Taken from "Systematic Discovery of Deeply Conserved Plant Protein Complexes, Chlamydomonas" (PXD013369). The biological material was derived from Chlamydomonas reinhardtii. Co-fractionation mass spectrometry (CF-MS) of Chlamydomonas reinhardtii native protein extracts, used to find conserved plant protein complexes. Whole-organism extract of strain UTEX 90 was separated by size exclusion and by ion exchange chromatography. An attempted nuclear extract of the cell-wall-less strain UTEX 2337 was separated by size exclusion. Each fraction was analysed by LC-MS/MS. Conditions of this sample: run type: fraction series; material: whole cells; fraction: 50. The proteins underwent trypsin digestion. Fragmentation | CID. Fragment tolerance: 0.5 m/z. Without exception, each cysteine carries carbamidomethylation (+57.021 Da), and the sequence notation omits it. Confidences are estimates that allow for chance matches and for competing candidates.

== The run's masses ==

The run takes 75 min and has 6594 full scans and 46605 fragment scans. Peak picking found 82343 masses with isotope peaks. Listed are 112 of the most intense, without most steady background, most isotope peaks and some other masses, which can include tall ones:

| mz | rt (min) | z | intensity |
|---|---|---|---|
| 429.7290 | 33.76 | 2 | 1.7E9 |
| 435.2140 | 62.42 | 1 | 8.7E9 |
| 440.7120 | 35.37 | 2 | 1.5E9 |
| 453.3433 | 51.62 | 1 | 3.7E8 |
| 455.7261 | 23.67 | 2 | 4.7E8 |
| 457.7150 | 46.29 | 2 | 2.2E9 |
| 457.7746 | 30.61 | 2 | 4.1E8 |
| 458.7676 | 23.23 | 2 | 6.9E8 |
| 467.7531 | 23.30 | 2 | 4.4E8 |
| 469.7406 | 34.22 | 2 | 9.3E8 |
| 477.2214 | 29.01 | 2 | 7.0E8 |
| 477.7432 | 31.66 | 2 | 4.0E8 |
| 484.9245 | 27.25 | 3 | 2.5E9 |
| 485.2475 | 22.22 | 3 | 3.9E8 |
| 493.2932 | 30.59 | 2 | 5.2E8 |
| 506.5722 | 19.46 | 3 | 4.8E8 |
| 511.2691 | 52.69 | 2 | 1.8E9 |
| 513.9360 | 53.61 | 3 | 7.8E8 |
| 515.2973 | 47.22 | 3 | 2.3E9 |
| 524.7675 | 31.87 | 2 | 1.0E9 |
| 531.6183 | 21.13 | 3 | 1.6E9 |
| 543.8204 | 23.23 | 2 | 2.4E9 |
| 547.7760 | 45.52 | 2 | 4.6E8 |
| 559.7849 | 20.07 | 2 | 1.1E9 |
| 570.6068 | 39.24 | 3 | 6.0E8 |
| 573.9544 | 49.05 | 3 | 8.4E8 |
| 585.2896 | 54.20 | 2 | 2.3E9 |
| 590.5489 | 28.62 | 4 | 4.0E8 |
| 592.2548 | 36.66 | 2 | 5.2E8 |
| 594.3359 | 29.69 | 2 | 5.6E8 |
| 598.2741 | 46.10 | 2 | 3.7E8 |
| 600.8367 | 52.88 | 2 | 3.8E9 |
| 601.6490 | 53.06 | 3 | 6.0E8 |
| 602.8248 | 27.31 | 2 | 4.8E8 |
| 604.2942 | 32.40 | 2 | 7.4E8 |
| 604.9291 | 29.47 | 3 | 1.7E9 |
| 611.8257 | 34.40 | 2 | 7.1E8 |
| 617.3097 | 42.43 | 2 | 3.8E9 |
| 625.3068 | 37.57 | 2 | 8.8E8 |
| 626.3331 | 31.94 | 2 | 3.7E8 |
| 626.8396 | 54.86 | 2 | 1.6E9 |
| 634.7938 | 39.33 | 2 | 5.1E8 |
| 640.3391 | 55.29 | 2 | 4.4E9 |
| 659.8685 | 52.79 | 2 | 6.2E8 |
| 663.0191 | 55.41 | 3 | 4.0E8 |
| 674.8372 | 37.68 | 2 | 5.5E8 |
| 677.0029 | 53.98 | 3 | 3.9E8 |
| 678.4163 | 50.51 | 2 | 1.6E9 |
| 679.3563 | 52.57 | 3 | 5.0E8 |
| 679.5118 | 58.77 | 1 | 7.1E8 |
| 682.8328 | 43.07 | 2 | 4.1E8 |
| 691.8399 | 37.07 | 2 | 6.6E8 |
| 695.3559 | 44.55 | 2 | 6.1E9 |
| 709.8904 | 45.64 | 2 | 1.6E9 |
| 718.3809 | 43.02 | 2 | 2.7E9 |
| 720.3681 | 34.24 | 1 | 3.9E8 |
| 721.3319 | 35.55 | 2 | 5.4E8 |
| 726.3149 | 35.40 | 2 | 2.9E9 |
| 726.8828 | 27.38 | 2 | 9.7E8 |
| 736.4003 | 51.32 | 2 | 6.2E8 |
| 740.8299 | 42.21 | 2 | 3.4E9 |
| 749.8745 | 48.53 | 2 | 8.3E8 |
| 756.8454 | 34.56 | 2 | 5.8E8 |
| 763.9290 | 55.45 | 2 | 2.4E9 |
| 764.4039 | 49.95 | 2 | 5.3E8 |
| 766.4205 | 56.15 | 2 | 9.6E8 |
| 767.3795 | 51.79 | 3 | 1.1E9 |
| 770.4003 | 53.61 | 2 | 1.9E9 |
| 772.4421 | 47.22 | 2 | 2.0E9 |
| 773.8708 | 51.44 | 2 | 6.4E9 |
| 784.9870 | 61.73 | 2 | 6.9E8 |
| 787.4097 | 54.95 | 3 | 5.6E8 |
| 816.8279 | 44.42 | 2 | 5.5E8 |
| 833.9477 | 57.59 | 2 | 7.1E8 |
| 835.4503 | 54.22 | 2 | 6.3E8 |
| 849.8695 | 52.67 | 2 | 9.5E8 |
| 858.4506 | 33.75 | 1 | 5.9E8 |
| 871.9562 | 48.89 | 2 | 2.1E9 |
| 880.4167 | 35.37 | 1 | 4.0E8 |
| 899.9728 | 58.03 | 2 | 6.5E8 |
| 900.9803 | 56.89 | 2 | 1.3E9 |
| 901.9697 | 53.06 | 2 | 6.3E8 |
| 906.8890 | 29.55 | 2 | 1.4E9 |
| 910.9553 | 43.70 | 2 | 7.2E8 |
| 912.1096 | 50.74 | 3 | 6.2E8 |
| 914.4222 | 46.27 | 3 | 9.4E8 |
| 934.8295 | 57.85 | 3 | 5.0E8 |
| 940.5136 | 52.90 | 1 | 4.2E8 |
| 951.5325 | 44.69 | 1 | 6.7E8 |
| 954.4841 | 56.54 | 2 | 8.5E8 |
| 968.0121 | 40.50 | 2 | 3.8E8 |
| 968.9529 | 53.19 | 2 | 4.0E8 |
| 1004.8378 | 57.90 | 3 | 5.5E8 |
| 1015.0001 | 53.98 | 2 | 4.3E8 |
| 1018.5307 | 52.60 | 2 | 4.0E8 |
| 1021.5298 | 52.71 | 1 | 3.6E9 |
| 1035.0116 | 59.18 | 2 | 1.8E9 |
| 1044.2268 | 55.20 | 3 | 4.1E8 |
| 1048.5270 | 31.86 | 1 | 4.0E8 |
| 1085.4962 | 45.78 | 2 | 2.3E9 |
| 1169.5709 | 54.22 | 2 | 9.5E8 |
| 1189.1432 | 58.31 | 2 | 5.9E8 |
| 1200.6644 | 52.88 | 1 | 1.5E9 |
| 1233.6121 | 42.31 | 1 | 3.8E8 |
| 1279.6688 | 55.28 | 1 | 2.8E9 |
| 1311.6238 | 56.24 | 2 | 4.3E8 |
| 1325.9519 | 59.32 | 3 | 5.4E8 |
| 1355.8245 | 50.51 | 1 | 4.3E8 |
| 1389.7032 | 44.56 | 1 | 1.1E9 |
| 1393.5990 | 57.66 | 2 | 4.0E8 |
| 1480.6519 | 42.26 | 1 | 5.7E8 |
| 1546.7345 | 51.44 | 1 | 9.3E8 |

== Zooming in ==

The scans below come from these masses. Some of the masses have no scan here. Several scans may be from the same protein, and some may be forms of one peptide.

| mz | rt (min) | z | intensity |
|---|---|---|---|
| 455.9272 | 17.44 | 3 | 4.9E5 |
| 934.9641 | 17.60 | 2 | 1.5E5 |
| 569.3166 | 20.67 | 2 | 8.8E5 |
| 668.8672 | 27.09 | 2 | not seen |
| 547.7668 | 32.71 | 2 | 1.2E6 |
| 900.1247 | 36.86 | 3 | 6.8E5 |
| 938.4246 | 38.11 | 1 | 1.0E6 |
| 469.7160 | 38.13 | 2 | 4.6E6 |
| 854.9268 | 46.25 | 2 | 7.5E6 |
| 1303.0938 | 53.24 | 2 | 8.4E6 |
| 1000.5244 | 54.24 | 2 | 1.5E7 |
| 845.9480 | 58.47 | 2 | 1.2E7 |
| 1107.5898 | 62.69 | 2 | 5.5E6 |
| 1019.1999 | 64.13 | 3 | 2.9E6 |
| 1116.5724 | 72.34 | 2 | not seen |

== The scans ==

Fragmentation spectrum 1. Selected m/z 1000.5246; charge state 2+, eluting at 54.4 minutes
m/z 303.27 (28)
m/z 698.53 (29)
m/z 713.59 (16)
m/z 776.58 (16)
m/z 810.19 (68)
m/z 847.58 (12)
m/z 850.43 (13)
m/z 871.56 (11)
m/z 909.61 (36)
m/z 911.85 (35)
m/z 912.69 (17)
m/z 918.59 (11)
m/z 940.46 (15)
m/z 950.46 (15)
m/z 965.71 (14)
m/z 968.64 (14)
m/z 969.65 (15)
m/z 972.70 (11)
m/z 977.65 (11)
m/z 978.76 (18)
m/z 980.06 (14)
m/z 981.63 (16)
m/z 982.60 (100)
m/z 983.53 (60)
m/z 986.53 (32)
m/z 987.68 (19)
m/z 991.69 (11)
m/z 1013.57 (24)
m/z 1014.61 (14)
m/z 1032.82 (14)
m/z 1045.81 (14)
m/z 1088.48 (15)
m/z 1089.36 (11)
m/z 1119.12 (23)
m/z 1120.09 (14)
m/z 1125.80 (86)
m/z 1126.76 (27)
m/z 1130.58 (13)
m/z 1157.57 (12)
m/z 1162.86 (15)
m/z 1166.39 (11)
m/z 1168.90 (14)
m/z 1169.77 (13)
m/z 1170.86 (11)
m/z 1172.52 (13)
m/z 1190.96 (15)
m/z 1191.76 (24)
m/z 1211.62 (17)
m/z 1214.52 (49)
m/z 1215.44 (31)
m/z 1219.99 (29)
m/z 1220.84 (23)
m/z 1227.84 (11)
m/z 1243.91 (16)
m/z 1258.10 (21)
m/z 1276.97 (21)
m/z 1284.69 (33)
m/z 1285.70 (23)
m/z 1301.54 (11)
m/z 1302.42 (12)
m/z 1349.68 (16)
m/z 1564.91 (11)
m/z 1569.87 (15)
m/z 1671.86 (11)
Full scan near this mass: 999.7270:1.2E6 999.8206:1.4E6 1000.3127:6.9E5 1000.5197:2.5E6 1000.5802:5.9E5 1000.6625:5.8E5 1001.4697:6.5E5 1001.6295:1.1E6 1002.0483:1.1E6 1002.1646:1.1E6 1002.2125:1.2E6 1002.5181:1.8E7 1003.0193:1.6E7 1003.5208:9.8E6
Peptide call: TQ[Deamidated]GITTLGTIYSSSLFPGR
Estimated probability: 0.40
Other contenders: TQGITTLGTIYSSSLFPGR picked at isotope +1 [0.05]; other [0.55]
Deamidation and a 13C precursor both add about 1 Da.
Peak labels for the leading candidate: {"1284.69": "y12", "698.53": "b7-H2O", "1013.57": "y9", "1285.70": "y12 isotope", "969.65": "b10-H2O", "1014.61": "y9 isotope", "850.43": "y8", "1227.84": "y11", "991.69": "p-H2O++", "1671.86": "b16"}

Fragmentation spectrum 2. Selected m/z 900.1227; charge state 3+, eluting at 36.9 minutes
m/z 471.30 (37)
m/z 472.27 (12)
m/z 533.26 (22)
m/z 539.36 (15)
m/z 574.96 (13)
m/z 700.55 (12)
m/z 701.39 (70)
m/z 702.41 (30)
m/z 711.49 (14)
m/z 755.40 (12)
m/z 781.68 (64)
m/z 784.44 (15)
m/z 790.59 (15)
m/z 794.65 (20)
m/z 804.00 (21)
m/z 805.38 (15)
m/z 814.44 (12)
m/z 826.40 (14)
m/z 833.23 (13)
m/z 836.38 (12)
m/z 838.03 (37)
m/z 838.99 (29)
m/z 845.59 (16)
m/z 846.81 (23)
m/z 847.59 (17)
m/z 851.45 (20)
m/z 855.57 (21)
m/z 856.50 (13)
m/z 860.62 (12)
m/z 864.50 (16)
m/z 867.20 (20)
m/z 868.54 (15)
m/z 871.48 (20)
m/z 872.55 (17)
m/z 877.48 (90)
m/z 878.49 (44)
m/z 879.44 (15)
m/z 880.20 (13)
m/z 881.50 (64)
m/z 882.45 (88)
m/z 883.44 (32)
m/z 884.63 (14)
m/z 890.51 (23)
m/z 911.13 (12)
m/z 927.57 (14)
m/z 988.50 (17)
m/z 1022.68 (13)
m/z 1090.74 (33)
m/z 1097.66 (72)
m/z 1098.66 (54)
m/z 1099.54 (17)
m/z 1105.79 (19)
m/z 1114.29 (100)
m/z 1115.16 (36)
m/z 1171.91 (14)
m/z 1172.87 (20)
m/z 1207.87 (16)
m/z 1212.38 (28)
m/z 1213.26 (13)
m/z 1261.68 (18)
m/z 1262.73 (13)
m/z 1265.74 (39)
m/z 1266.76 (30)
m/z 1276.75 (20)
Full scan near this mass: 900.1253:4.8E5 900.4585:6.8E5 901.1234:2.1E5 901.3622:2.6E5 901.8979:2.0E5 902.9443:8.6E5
Peptide call: ALVAYHEVGHAICGTLQPGHDPVQK picked at isotope +1
Estimated probability: 0.90
Other contenders: n/a
Peak labels: {"1114.29": "b21++", "877.48": "y8", "781.68": "y21+++ or b15-H2O++", "878.49": "y8 isotope", "471.30": "y4", "838.03": "b16-H2O++", "1090.74": "y20++", "1212.38": "b23++", "846.81": "b16++", "1276.75": "y12", "1261.68": "b12", "988.50": "y9-NH3 or b19++", "1207.87": "y22++", "790.59": "b15++", "784.44": "b7", "539.36": "b10++", "711.49": "b13++", "574.96": "b11++", "1262.73": "b12 isotope", "911.13": "b17++", "472.27": "y4 isotope"}

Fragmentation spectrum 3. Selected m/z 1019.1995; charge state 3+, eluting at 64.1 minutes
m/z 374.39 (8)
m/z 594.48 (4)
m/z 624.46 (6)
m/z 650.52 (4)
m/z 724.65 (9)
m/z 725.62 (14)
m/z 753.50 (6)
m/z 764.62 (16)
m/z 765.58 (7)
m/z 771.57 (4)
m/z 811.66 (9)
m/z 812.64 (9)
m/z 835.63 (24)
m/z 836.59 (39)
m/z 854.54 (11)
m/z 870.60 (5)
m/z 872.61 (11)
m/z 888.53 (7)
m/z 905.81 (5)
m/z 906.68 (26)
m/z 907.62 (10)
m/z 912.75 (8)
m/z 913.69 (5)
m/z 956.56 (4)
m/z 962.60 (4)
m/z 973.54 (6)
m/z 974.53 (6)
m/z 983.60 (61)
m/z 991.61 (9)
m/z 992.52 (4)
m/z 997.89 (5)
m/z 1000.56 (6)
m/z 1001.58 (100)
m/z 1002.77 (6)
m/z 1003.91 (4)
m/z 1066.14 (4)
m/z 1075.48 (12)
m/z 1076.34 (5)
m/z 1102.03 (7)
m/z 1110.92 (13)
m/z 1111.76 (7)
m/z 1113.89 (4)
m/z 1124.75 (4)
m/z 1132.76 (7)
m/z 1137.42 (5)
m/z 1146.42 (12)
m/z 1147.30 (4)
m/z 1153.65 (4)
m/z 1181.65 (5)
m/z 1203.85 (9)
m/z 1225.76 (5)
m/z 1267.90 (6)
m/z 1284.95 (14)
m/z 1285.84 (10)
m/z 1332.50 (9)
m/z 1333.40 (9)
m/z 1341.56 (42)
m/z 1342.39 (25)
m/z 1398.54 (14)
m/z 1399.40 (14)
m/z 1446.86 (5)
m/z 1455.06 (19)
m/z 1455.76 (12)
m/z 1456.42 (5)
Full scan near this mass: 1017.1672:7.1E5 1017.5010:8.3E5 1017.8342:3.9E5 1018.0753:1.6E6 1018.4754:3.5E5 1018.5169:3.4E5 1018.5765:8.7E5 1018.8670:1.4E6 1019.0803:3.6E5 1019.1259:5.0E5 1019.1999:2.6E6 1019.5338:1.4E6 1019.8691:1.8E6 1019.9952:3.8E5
Peptide call: WDDEFVKVDQATLFDLILAANYLNIK picked at isotope +1
Estimated probability: 0.80
Other contenders: WDDEFVKVDQ[Deamidated]ATLFDLILAANYLNIK [0.10]
Deamidation and a 13C precursor both add about 1 Da.
Peak labels for the leading candidate: {"1001.58": "b8-H2O or y9-H2O", "1341.56": "b23++", "906.68": "y8", "835.63": "y7", "1455.06": "b25++", "764.62": "y6", "1284.95": "b22++", "1398.54": "b24++", "1110.92": "b19++", "1146.42": "b20++", "1075.48": "b18++", "907.62": "y8 isotope", "1332.50": "b23-H2O++", "991.61": "a8", "374.39": "y3", "1132.76": "y10", "765.58": "y6 isotope", "905.81": "b15++", "650.52": "y5", "1066.14": "b18-H2O++"}

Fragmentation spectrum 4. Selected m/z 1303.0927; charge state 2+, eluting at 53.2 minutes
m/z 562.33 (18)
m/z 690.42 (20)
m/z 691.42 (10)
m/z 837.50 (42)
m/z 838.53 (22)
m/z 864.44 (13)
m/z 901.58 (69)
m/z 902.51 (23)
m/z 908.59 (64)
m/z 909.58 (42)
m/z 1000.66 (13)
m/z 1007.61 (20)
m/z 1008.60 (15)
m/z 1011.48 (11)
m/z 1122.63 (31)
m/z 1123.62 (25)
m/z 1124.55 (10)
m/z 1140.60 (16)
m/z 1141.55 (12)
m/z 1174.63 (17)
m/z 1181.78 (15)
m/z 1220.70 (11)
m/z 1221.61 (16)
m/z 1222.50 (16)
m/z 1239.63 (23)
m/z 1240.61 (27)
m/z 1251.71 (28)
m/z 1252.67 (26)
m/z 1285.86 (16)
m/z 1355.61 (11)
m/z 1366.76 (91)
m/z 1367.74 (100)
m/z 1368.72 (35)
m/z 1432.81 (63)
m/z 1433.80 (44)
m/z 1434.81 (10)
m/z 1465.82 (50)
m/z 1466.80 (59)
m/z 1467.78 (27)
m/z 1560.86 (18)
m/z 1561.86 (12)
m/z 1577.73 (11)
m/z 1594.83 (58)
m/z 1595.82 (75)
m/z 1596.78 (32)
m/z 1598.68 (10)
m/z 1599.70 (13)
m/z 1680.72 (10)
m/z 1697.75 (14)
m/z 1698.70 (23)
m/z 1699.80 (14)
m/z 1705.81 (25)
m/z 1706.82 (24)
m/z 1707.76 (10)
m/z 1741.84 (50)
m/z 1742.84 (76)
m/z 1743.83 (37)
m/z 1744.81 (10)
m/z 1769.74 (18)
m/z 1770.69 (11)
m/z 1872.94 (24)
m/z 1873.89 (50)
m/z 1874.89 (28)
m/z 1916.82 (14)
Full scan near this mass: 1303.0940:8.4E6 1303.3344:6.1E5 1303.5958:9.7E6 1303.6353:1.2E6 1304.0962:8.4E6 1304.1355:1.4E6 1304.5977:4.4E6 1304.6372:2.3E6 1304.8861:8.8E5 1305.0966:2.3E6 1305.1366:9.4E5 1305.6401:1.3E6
Peptide call: LMSSDAQMFEVDEDVAFQSQTVK
Estimated probability: 0.99
Other contenders: n/a
Peak labels: {"1366.76": "y12", "908.59": "y8", "1594.83": "y14", "1741.84": "y15", "1465.82": "y13", "909.58": "y8 isotope", "837.50": "y7", "1122.63": "y10", "1251.71": "y11", "1252.67": "y11 isotope", "1123.62": "y10 isotope", "1872.94": "y16", "1239.63": "b11", "838.53": "y7 isotope", "690.42": "y6", "1007.61": "y9", "562.33": "y5", "1222.50": "b11-NH3", "1221.61": "b11-H2O", "1140.60": "b10", "1008.60": "y9 isotope", "1697.75": "b15", "864.44": "b8", "1599.70": "b14 isotope", "1141.55": "b10 isotope", "1011.48": "b9", "1680.72": "b15-NH3", "1598.68": "b14", "691.42": "y6 isotope"}

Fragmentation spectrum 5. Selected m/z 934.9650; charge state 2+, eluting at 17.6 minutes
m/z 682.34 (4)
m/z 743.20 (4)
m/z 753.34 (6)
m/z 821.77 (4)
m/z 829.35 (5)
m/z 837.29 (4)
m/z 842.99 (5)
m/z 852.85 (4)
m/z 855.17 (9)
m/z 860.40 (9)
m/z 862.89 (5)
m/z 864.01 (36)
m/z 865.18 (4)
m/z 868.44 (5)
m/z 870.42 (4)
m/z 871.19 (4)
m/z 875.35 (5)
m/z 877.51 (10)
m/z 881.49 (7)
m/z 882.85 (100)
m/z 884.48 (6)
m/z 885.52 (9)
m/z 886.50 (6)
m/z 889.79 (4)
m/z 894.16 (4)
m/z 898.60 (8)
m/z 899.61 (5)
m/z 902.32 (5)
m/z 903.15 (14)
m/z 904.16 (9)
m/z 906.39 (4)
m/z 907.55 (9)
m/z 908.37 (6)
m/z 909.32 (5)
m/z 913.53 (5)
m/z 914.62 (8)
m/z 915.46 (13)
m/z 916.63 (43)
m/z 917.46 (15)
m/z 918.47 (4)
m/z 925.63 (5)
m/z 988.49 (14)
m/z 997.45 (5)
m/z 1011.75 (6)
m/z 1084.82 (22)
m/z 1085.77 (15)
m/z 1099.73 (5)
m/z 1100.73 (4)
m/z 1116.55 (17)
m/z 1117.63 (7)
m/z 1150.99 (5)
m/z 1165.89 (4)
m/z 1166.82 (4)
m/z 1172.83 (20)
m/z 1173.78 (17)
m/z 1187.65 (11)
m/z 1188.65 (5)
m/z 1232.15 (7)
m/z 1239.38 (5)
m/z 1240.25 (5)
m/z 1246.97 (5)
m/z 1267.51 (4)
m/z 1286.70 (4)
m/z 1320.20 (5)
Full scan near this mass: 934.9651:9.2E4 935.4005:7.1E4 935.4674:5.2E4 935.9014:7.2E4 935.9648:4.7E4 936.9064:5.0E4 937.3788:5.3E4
Peptide call: AAPAGSGAVAGAGAGGAGGGAAQSK
Estimated probability: 0.90
Other contenders: n/a
Peak labels: {"864.01": "y23++", "1116.55": "y15", "988.49": "y13", "1187.65": "y16", "860.40": "y11", "855.17": "y23-H2O++", "881.49": "b12", "1117.63": "y15 isotope", "753.34": "b10", "913.53": "y12-H2O", "1188.65": "y16 isotope", "1286.70": "y17", "682.34": "b9"}

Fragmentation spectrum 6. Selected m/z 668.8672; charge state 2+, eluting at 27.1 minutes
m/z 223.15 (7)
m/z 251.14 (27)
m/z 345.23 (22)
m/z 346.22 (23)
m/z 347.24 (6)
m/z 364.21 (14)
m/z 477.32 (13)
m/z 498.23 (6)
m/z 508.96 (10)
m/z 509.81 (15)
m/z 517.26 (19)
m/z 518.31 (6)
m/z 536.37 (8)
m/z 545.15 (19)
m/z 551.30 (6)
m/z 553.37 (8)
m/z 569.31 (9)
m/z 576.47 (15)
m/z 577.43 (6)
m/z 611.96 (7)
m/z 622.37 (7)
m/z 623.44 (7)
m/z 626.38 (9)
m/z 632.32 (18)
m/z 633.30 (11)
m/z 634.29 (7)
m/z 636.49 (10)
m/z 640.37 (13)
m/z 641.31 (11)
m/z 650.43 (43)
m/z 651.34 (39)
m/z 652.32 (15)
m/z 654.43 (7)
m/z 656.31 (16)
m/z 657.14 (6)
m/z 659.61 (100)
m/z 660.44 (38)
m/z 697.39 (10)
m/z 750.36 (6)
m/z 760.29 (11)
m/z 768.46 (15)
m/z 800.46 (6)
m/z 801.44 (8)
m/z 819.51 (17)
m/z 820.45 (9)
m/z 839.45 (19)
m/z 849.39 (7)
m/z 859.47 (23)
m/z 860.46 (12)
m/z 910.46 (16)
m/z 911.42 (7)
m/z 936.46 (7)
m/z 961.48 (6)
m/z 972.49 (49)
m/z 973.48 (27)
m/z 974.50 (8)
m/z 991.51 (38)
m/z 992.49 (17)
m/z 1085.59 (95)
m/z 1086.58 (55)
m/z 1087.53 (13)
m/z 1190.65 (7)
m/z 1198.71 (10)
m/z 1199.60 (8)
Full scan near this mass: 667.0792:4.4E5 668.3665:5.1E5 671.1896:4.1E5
Peptide call: SPELAAAATQLHK
Estimated probability: 0.99
Other contenders: n/a
Peak labels: {"659.61": "p-H2O++", "839.45": "y8", "910.46": "y9", "768.46": "y7", "640.37": "b7", "697.39": "y6", "626.38": "y5", "569.31": "b6", "622.37": "b7-H2O", "911.42": "y9 isotope", "1190.65": "b12", "498.23": "b5", "750.36": "y7-H2O", "551.30": "b6-H2O"}

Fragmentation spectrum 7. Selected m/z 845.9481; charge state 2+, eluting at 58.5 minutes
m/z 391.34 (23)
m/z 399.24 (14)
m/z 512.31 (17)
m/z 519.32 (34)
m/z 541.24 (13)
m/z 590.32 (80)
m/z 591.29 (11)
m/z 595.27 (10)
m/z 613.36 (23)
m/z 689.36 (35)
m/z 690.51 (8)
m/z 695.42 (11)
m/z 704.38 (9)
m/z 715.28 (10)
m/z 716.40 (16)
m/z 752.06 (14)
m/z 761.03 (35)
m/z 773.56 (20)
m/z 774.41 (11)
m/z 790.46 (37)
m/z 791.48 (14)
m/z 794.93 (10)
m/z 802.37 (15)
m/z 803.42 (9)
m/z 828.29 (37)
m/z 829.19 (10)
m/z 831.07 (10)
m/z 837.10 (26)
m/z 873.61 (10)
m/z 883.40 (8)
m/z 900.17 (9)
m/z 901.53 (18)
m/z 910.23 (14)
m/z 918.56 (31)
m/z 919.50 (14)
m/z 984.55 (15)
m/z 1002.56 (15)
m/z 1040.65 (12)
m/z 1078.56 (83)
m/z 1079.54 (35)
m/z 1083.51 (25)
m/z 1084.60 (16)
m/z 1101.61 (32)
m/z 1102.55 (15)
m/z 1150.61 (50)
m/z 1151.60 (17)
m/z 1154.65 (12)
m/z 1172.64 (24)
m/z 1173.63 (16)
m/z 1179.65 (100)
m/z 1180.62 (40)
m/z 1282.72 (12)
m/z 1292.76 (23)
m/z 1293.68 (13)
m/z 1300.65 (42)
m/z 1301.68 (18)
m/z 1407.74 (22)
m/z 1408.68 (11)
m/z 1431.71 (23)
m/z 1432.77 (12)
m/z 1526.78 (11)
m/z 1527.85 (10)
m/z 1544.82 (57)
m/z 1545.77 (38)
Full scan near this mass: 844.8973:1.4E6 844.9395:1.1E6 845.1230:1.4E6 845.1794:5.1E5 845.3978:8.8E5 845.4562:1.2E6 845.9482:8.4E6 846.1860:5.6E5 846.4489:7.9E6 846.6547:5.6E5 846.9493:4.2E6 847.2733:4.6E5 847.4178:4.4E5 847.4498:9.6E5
Peptide call: GLLDLTCQTVAQMIK
Estimated probability: 0.99
Other contenders: n/a
Peak labels: {"1179.65": "y10", "1078.56": "y9", "590.32": "y5", "1544.82": "b14", "1300.65": "b12", "1180.62": "y10 isotope", "1545.77": "b14 isotope", "790.46": "y7", "761.03": "y13++", "1079.54": "y9 isotope", "689.36": "y6", "519.32": "y4", "1101.61": "b10", "918.56": "y8", "837.10": "p-H2O++", "1083.51": "b10-H2O", "1172.64": "b11", "391.34": "y3", "1431.71": "b13", "613.36": "b6", "1292.76": "y11", "1407.74": "y12", "901.53": "b8 or y8-NH3", "1301.68": "b12 isotope", "512.31": "b5", "1173.63": "b11 isotope", "1002.56": "b9", "1102.55": "b10 isotope", "984.55": "b9-H2O", "399.24": "b4", "791.48": "y7 isotope", "919.50": "y8 isotope", "1293.68": "y11 isotope", "1282.72": "b12-H2O", "1154.65": "b11-H2O", "1432.77": "b13 isotope", "591.29": "y5 isotope", "1526.78": "b14-H2O", "1408.68": "y12 isotope", "1527.85": "b14-H2O isotope", "704.38": "y12++", "690.51": "y6 isotope", "883.40": "b8-H2O"}

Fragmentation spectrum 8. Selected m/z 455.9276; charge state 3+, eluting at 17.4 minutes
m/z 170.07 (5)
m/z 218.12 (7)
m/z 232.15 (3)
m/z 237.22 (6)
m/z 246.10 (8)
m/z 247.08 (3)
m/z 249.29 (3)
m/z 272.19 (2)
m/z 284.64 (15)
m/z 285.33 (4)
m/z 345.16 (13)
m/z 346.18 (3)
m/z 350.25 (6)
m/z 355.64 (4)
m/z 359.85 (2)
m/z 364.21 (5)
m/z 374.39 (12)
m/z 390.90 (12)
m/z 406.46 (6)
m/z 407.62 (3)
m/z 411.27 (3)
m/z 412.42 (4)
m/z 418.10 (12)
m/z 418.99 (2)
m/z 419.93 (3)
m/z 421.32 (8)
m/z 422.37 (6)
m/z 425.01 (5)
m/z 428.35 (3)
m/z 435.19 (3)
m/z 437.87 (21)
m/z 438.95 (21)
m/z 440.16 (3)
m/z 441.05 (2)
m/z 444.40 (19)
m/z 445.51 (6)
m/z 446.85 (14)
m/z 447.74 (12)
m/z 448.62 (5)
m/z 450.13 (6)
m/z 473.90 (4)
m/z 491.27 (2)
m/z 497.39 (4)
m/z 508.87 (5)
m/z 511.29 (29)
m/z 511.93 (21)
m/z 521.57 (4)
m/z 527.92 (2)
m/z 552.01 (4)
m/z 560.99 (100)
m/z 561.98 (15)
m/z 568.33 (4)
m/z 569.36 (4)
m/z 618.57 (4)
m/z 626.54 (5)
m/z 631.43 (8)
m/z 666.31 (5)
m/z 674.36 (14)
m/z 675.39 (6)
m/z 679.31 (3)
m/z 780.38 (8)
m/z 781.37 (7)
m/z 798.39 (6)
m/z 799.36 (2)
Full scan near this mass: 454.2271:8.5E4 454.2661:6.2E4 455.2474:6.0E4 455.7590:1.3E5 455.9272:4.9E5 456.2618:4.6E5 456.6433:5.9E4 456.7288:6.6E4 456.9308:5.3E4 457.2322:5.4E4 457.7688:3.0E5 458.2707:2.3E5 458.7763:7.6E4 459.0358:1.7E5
Peptide call: NMVIKPDAPKPR
Estimated probability: 0.99
Other contenders: n/a
Peak labels: {"560.99": "y10++", "511.29": "y9++", "284.64": "y5++ or b5-H2O++", "345.16": "b3", "390.90": "y7++ or b7-H2O++", "374.39": "y10+++", "418.10": "y11+++", "780.38": "y7", "246.10": "b2", "218.12": "a2", "798.39": "b7", "497.39": "y4", "272.19": "y2", "799.36": "b7 isotope"}

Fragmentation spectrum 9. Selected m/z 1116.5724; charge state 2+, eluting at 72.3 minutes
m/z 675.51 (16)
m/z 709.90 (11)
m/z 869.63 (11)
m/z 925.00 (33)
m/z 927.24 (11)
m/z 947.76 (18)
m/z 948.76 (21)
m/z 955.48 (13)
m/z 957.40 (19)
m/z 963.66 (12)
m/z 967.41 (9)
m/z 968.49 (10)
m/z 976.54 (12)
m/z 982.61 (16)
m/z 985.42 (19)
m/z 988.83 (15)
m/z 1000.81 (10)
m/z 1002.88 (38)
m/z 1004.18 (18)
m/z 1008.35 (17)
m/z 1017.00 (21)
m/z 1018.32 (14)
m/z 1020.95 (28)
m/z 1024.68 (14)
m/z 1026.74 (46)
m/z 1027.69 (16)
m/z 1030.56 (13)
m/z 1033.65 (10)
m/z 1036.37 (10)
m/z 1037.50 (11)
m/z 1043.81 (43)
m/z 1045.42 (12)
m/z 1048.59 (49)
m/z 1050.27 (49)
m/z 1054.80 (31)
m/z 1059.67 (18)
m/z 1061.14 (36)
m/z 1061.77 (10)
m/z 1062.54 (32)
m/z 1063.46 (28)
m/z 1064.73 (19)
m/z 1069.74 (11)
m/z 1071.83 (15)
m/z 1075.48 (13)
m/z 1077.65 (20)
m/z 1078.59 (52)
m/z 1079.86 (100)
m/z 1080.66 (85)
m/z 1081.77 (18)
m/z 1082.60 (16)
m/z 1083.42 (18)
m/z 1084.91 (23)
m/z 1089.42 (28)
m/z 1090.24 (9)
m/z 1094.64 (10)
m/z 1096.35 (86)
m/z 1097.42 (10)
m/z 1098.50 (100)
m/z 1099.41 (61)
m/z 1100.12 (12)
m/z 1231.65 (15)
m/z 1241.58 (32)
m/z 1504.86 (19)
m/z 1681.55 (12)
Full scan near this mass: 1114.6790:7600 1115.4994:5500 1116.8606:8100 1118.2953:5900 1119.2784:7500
Peptide call: unassigned

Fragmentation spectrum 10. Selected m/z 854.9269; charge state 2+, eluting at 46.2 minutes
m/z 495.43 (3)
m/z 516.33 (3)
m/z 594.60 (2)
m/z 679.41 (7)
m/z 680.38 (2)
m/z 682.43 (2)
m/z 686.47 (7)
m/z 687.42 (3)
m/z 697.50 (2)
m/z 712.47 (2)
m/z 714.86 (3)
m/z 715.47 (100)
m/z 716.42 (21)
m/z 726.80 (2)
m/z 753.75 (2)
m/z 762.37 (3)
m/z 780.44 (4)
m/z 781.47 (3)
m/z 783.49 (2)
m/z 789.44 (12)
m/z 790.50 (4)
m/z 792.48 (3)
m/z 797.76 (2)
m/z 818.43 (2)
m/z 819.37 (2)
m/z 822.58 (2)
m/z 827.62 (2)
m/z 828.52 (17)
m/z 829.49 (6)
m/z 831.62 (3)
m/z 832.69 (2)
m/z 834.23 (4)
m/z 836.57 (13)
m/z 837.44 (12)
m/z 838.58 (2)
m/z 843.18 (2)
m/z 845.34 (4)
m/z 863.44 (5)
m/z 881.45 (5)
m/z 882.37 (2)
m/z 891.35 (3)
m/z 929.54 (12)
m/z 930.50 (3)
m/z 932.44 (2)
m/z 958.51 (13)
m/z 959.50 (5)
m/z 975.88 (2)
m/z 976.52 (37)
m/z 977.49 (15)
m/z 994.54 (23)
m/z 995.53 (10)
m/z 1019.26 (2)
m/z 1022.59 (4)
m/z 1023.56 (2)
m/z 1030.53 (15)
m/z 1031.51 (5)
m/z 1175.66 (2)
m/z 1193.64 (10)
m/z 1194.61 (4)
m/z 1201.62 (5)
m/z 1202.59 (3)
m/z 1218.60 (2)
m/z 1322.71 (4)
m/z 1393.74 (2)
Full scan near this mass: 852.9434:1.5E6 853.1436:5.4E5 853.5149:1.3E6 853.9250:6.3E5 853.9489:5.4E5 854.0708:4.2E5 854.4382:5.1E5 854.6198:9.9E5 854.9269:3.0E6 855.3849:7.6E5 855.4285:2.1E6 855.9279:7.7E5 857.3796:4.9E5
Peptide call: AMLAEYTTIPEENVK
Estimated probability: 0.99
Other contenders: n/a
Peak labels: {"715.47": "y6", "976.52": "b9-H2O", "994.54": "b9", "716.42": "y6 isotope", "828.52": "y7", "977.49": "b9-H2O isotope", "1030.53": "y9", "929.54": "y8", "1193.64": "y10", "995.53": "b9 isotope", "679.41": "b6", "829.49": "y7 isotope", "863.44": "b8-H2O", "881.45": "b8", "1031.51": "y9 isotope", "780.44": "b7", "1322.71": "y11", "1194.61": "y10 isotope", "516.33": "b5", "930.50": "y8 isotope", "762.37": "b7-H2O", "781.47": "b7 isotope", "1393.74": "y12", "882.37": "b8 isotope", "680.38": "b6 isotope", "1175.66": "y10-H2O"}

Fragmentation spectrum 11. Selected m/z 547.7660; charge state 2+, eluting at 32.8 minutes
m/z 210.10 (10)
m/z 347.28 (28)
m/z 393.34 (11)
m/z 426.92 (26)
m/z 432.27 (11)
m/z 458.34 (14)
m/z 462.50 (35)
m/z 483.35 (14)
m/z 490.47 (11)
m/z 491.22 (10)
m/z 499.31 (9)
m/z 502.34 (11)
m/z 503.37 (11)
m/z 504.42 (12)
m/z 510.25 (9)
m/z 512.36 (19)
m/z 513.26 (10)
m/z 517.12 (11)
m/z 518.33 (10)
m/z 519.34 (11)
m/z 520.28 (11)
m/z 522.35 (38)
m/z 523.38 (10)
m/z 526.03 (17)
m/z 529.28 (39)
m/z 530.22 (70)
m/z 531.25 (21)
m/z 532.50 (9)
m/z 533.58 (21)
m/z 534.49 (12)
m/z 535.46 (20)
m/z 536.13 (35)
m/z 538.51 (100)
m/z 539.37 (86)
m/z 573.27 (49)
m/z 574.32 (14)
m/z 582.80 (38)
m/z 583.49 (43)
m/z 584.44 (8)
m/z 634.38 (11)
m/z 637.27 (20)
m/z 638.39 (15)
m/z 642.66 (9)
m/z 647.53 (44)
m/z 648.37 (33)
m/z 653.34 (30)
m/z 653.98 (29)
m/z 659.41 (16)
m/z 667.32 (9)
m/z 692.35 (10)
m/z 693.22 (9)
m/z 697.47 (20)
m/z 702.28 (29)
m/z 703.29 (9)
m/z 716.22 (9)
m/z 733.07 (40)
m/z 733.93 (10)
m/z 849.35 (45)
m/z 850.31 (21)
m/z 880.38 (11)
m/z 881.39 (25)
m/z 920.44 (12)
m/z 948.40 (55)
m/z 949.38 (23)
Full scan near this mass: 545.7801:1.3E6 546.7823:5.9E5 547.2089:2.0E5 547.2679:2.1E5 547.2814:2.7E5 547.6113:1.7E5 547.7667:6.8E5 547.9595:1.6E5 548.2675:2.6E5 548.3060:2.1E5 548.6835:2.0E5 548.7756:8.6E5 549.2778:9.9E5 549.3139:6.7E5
Peptide call: RWDDEFVK
Estimated probability: 0.99
Other contenders: n/a
Peak labels: {"538.51": "p-H2O++", "948.40": "b7", "573.27": "b4", "849.35": "b6", "522.35": "y4", "702.28": "b5", "949.38": "b7 isotope", "850.31": "b6 isotope", "637.27": "y5", "458.34": "b3", "574.32": "b4 isotope", "920.44": "y7-H2O or a7", "393.34": "y3", "523.38": "y4 isotope", "703.29": "b5 isotope"}

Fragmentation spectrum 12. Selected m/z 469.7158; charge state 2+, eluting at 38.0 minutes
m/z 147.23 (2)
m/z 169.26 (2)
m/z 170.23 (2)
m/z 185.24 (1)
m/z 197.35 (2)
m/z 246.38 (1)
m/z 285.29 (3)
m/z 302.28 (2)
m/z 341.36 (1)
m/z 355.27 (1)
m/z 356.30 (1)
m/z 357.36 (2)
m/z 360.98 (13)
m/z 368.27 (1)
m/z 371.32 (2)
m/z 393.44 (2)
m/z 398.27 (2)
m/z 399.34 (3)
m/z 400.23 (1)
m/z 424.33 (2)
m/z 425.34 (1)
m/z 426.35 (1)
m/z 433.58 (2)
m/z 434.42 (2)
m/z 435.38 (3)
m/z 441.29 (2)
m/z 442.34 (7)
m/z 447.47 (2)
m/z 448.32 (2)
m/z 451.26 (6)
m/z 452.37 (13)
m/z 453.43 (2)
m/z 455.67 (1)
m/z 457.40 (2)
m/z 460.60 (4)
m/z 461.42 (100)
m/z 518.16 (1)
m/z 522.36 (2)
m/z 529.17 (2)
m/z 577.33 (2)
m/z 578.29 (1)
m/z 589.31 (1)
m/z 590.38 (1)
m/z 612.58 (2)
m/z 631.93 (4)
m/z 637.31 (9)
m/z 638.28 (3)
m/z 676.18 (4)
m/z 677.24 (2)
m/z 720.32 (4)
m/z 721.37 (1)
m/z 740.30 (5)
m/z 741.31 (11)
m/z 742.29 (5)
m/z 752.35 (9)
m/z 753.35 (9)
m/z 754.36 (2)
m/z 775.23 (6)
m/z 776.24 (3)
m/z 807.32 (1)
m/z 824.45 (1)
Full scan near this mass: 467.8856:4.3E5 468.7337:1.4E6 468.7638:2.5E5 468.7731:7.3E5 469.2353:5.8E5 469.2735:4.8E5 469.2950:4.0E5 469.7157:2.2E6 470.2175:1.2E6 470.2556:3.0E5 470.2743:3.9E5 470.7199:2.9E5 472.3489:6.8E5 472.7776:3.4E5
Peptide call: WDDEFVK
Estimated probability: 0.99
Other contenders: n/a
Peak labels: {"637.31": "y5", "752.35": "y6", "638.28": "y5 isotope", "302.28": "b2", "147.23": "y1"}

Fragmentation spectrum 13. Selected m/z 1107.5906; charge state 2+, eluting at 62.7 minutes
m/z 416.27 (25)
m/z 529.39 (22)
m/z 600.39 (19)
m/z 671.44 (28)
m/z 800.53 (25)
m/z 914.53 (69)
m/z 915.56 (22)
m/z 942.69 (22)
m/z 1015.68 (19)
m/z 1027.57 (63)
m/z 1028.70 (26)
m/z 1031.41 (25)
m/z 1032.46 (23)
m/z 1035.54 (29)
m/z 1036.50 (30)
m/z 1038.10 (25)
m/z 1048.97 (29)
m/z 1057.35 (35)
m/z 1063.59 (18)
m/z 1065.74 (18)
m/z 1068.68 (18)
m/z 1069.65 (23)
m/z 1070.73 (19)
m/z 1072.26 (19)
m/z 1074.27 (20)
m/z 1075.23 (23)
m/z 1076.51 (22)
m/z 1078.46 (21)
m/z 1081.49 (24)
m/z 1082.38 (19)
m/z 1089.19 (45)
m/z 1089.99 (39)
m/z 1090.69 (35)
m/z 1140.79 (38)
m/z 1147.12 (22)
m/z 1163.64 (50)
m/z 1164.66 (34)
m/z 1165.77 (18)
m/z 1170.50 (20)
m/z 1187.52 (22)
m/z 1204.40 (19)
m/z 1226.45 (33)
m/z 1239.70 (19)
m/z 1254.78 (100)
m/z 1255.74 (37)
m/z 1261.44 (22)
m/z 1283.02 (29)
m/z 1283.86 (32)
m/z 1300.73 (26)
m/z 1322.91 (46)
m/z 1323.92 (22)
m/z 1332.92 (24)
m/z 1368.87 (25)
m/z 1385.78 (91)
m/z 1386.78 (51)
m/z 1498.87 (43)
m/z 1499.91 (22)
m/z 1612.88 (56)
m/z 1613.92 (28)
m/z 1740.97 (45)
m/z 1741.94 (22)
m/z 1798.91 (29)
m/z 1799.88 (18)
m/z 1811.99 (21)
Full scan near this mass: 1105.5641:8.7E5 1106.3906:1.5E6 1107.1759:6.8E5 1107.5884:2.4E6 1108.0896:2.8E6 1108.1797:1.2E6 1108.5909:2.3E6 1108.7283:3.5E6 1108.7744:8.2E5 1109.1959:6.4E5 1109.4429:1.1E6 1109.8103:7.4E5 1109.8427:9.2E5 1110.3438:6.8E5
Peptide call: TPGFAGANLMNLLNEAAILAGR
Estimated probability: 0.99
Other contenders: n/a
Peak labels: {"1254.78": "y12", "1385.78": "y13", "914.53": "y9", "1027.57": "y10", "1612.88": "y15", "1386.78": "y13 isotope", "1740.97": "y17", "1498.87": "y14", "1140.79": "y11", "1255.74": "y12 isotope", "1057.35": "y21++", "1798.91": "b18", "1613.92": "y15 isotope", "671.44": "y7", "1028.70": "y10 isotope", "1300.73": "b13", "416.27": "y4", "800.53": "y8", "1741.94": "y17 isotope", "529.39": "y5", "1187.52": "b12", "915.56": "y9 isotope", "1499.91": "y14 isotope", "1811.99": "y18", "1170.50": "b12-NH3", "600.39": "y6", "1799.88": "b18 isotope"}

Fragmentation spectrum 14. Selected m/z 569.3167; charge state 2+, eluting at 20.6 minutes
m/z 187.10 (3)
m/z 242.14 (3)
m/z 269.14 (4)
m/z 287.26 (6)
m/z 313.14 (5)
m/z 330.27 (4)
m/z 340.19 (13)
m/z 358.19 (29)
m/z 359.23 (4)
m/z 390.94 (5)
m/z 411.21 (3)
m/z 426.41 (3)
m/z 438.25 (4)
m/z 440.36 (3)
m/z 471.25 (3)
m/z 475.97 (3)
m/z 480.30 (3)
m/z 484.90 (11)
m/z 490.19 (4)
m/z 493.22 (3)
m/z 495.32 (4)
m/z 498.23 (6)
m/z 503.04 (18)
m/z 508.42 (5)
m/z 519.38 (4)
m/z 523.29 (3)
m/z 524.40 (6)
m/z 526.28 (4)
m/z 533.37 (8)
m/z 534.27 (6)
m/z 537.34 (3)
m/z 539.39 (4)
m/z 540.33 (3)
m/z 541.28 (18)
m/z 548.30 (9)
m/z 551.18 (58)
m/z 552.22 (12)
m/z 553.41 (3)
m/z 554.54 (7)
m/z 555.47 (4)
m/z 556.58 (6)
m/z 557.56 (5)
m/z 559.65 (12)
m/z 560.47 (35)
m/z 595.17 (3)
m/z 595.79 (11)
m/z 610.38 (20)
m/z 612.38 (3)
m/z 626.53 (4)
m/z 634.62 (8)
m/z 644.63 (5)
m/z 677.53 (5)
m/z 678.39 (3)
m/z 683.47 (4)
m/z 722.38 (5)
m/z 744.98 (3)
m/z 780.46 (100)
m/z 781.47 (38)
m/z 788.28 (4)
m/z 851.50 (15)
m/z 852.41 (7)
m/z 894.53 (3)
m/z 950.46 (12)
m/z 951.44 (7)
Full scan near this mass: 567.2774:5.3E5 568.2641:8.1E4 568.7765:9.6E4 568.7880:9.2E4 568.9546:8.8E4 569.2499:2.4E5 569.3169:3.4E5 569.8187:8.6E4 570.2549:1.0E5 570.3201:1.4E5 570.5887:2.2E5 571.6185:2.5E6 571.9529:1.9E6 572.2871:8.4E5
Peptide call: ASGAAPAPISAPK
Estimated probability: 0.99
Other contenders: n/a
Peak labels: {"780.46": "y8", "781.47": "y8 isotope", "560.47": "p-H2O++", "358.19": "b5", "851.50": "y9", "340.19": "b5-H2O", "852.41": "y9 isotope", "287.26": "b4", "269.14": "b4-H2O", "526.28": "b7", "330.27": "a5", "359.23": "b5 isotope", "683.47": "y7", "612.38": "y6", "894.53": "b11"}

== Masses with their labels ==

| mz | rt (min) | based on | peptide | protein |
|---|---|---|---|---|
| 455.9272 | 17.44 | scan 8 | NMVIKPDAPKPR | Ppx1 |
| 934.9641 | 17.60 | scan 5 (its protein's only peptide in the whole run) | AAPAGSGAVAGAGAGGAGGGAAQSK | Glutathione S-transferase (A0A2K3DS20) (rests on one peptide) |
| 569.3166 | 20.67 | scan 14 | ASGAAPAPISAPK | V-SNARE coiled-coil homology domain-containing protein (A0A2K3D5P0) |
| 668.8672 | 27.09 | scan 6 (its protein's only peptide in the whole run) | SPELAAAATQLHK | RRM domain-containing protein (A0A2K3DLE6) (rests on one peptide) |
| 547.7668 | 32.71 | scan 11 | RWDDEFVK | SKP1-like protein (A8IJ79) |
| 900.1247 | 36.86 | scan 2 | ALVAYHEVGHAICGTLQPGHDPVQK picked at isotope +1 | AAA+ ATPase domain-containing protein (A8J6C7) |
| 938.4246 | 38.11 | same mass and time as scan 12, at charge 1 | WDDEFVK | SKP1-like protein (A8IJ79) |
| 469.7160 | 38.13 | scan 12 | WDDEFVK | SKP1-like protein (A8IJ79) |
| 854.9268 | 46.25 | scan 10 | AMLAEYTTIPEENVK | AAA+ ATPase domain-containing protein (A8J6C7) |
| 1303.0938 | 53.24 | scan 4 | LMSSDAQMFEVDEDVAFQSQTVK | SKP1-like protein (A8IJ79) |
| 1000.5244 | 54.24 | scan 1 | TQ[Deamidated]GITTLGTIYSSSLFPGR (only a guess) | Ppx1, if the peptide is right |
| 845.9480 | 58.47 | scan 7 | GLLDLTCQTVAQMIK | SKP1-like protein (A8IJ79) |
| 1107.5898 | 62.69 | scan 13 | TPGFAGANLMNLLNEAAILAGR | AAA+ ATPase domain-containing protein (A8J6C7) |
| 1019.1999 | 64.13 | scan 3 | WDDEFVKVDQATLFDLILAANYLNIK picked at isotope +1 (uncertain) | SKP1-like protein (A8IJ79) |
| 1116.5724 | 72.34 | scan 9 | unknown | - |

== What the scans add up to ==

- Scans 2, 10 and 13: 3 peptides of AAA+ ATPase domain-containing protein (CHLRE_17g720050v5, A8J6C7). These scans cover residues 417-438, 472-496 and 654-668 of its 689 residues.
- Scans 3, 4, 7, 11 and 12: 5 peptides of SKP1-like protein (CHLRE_12g501200v5, A8IJ79). These scans cover residues 7-29 and 82-123 of its 157 residues.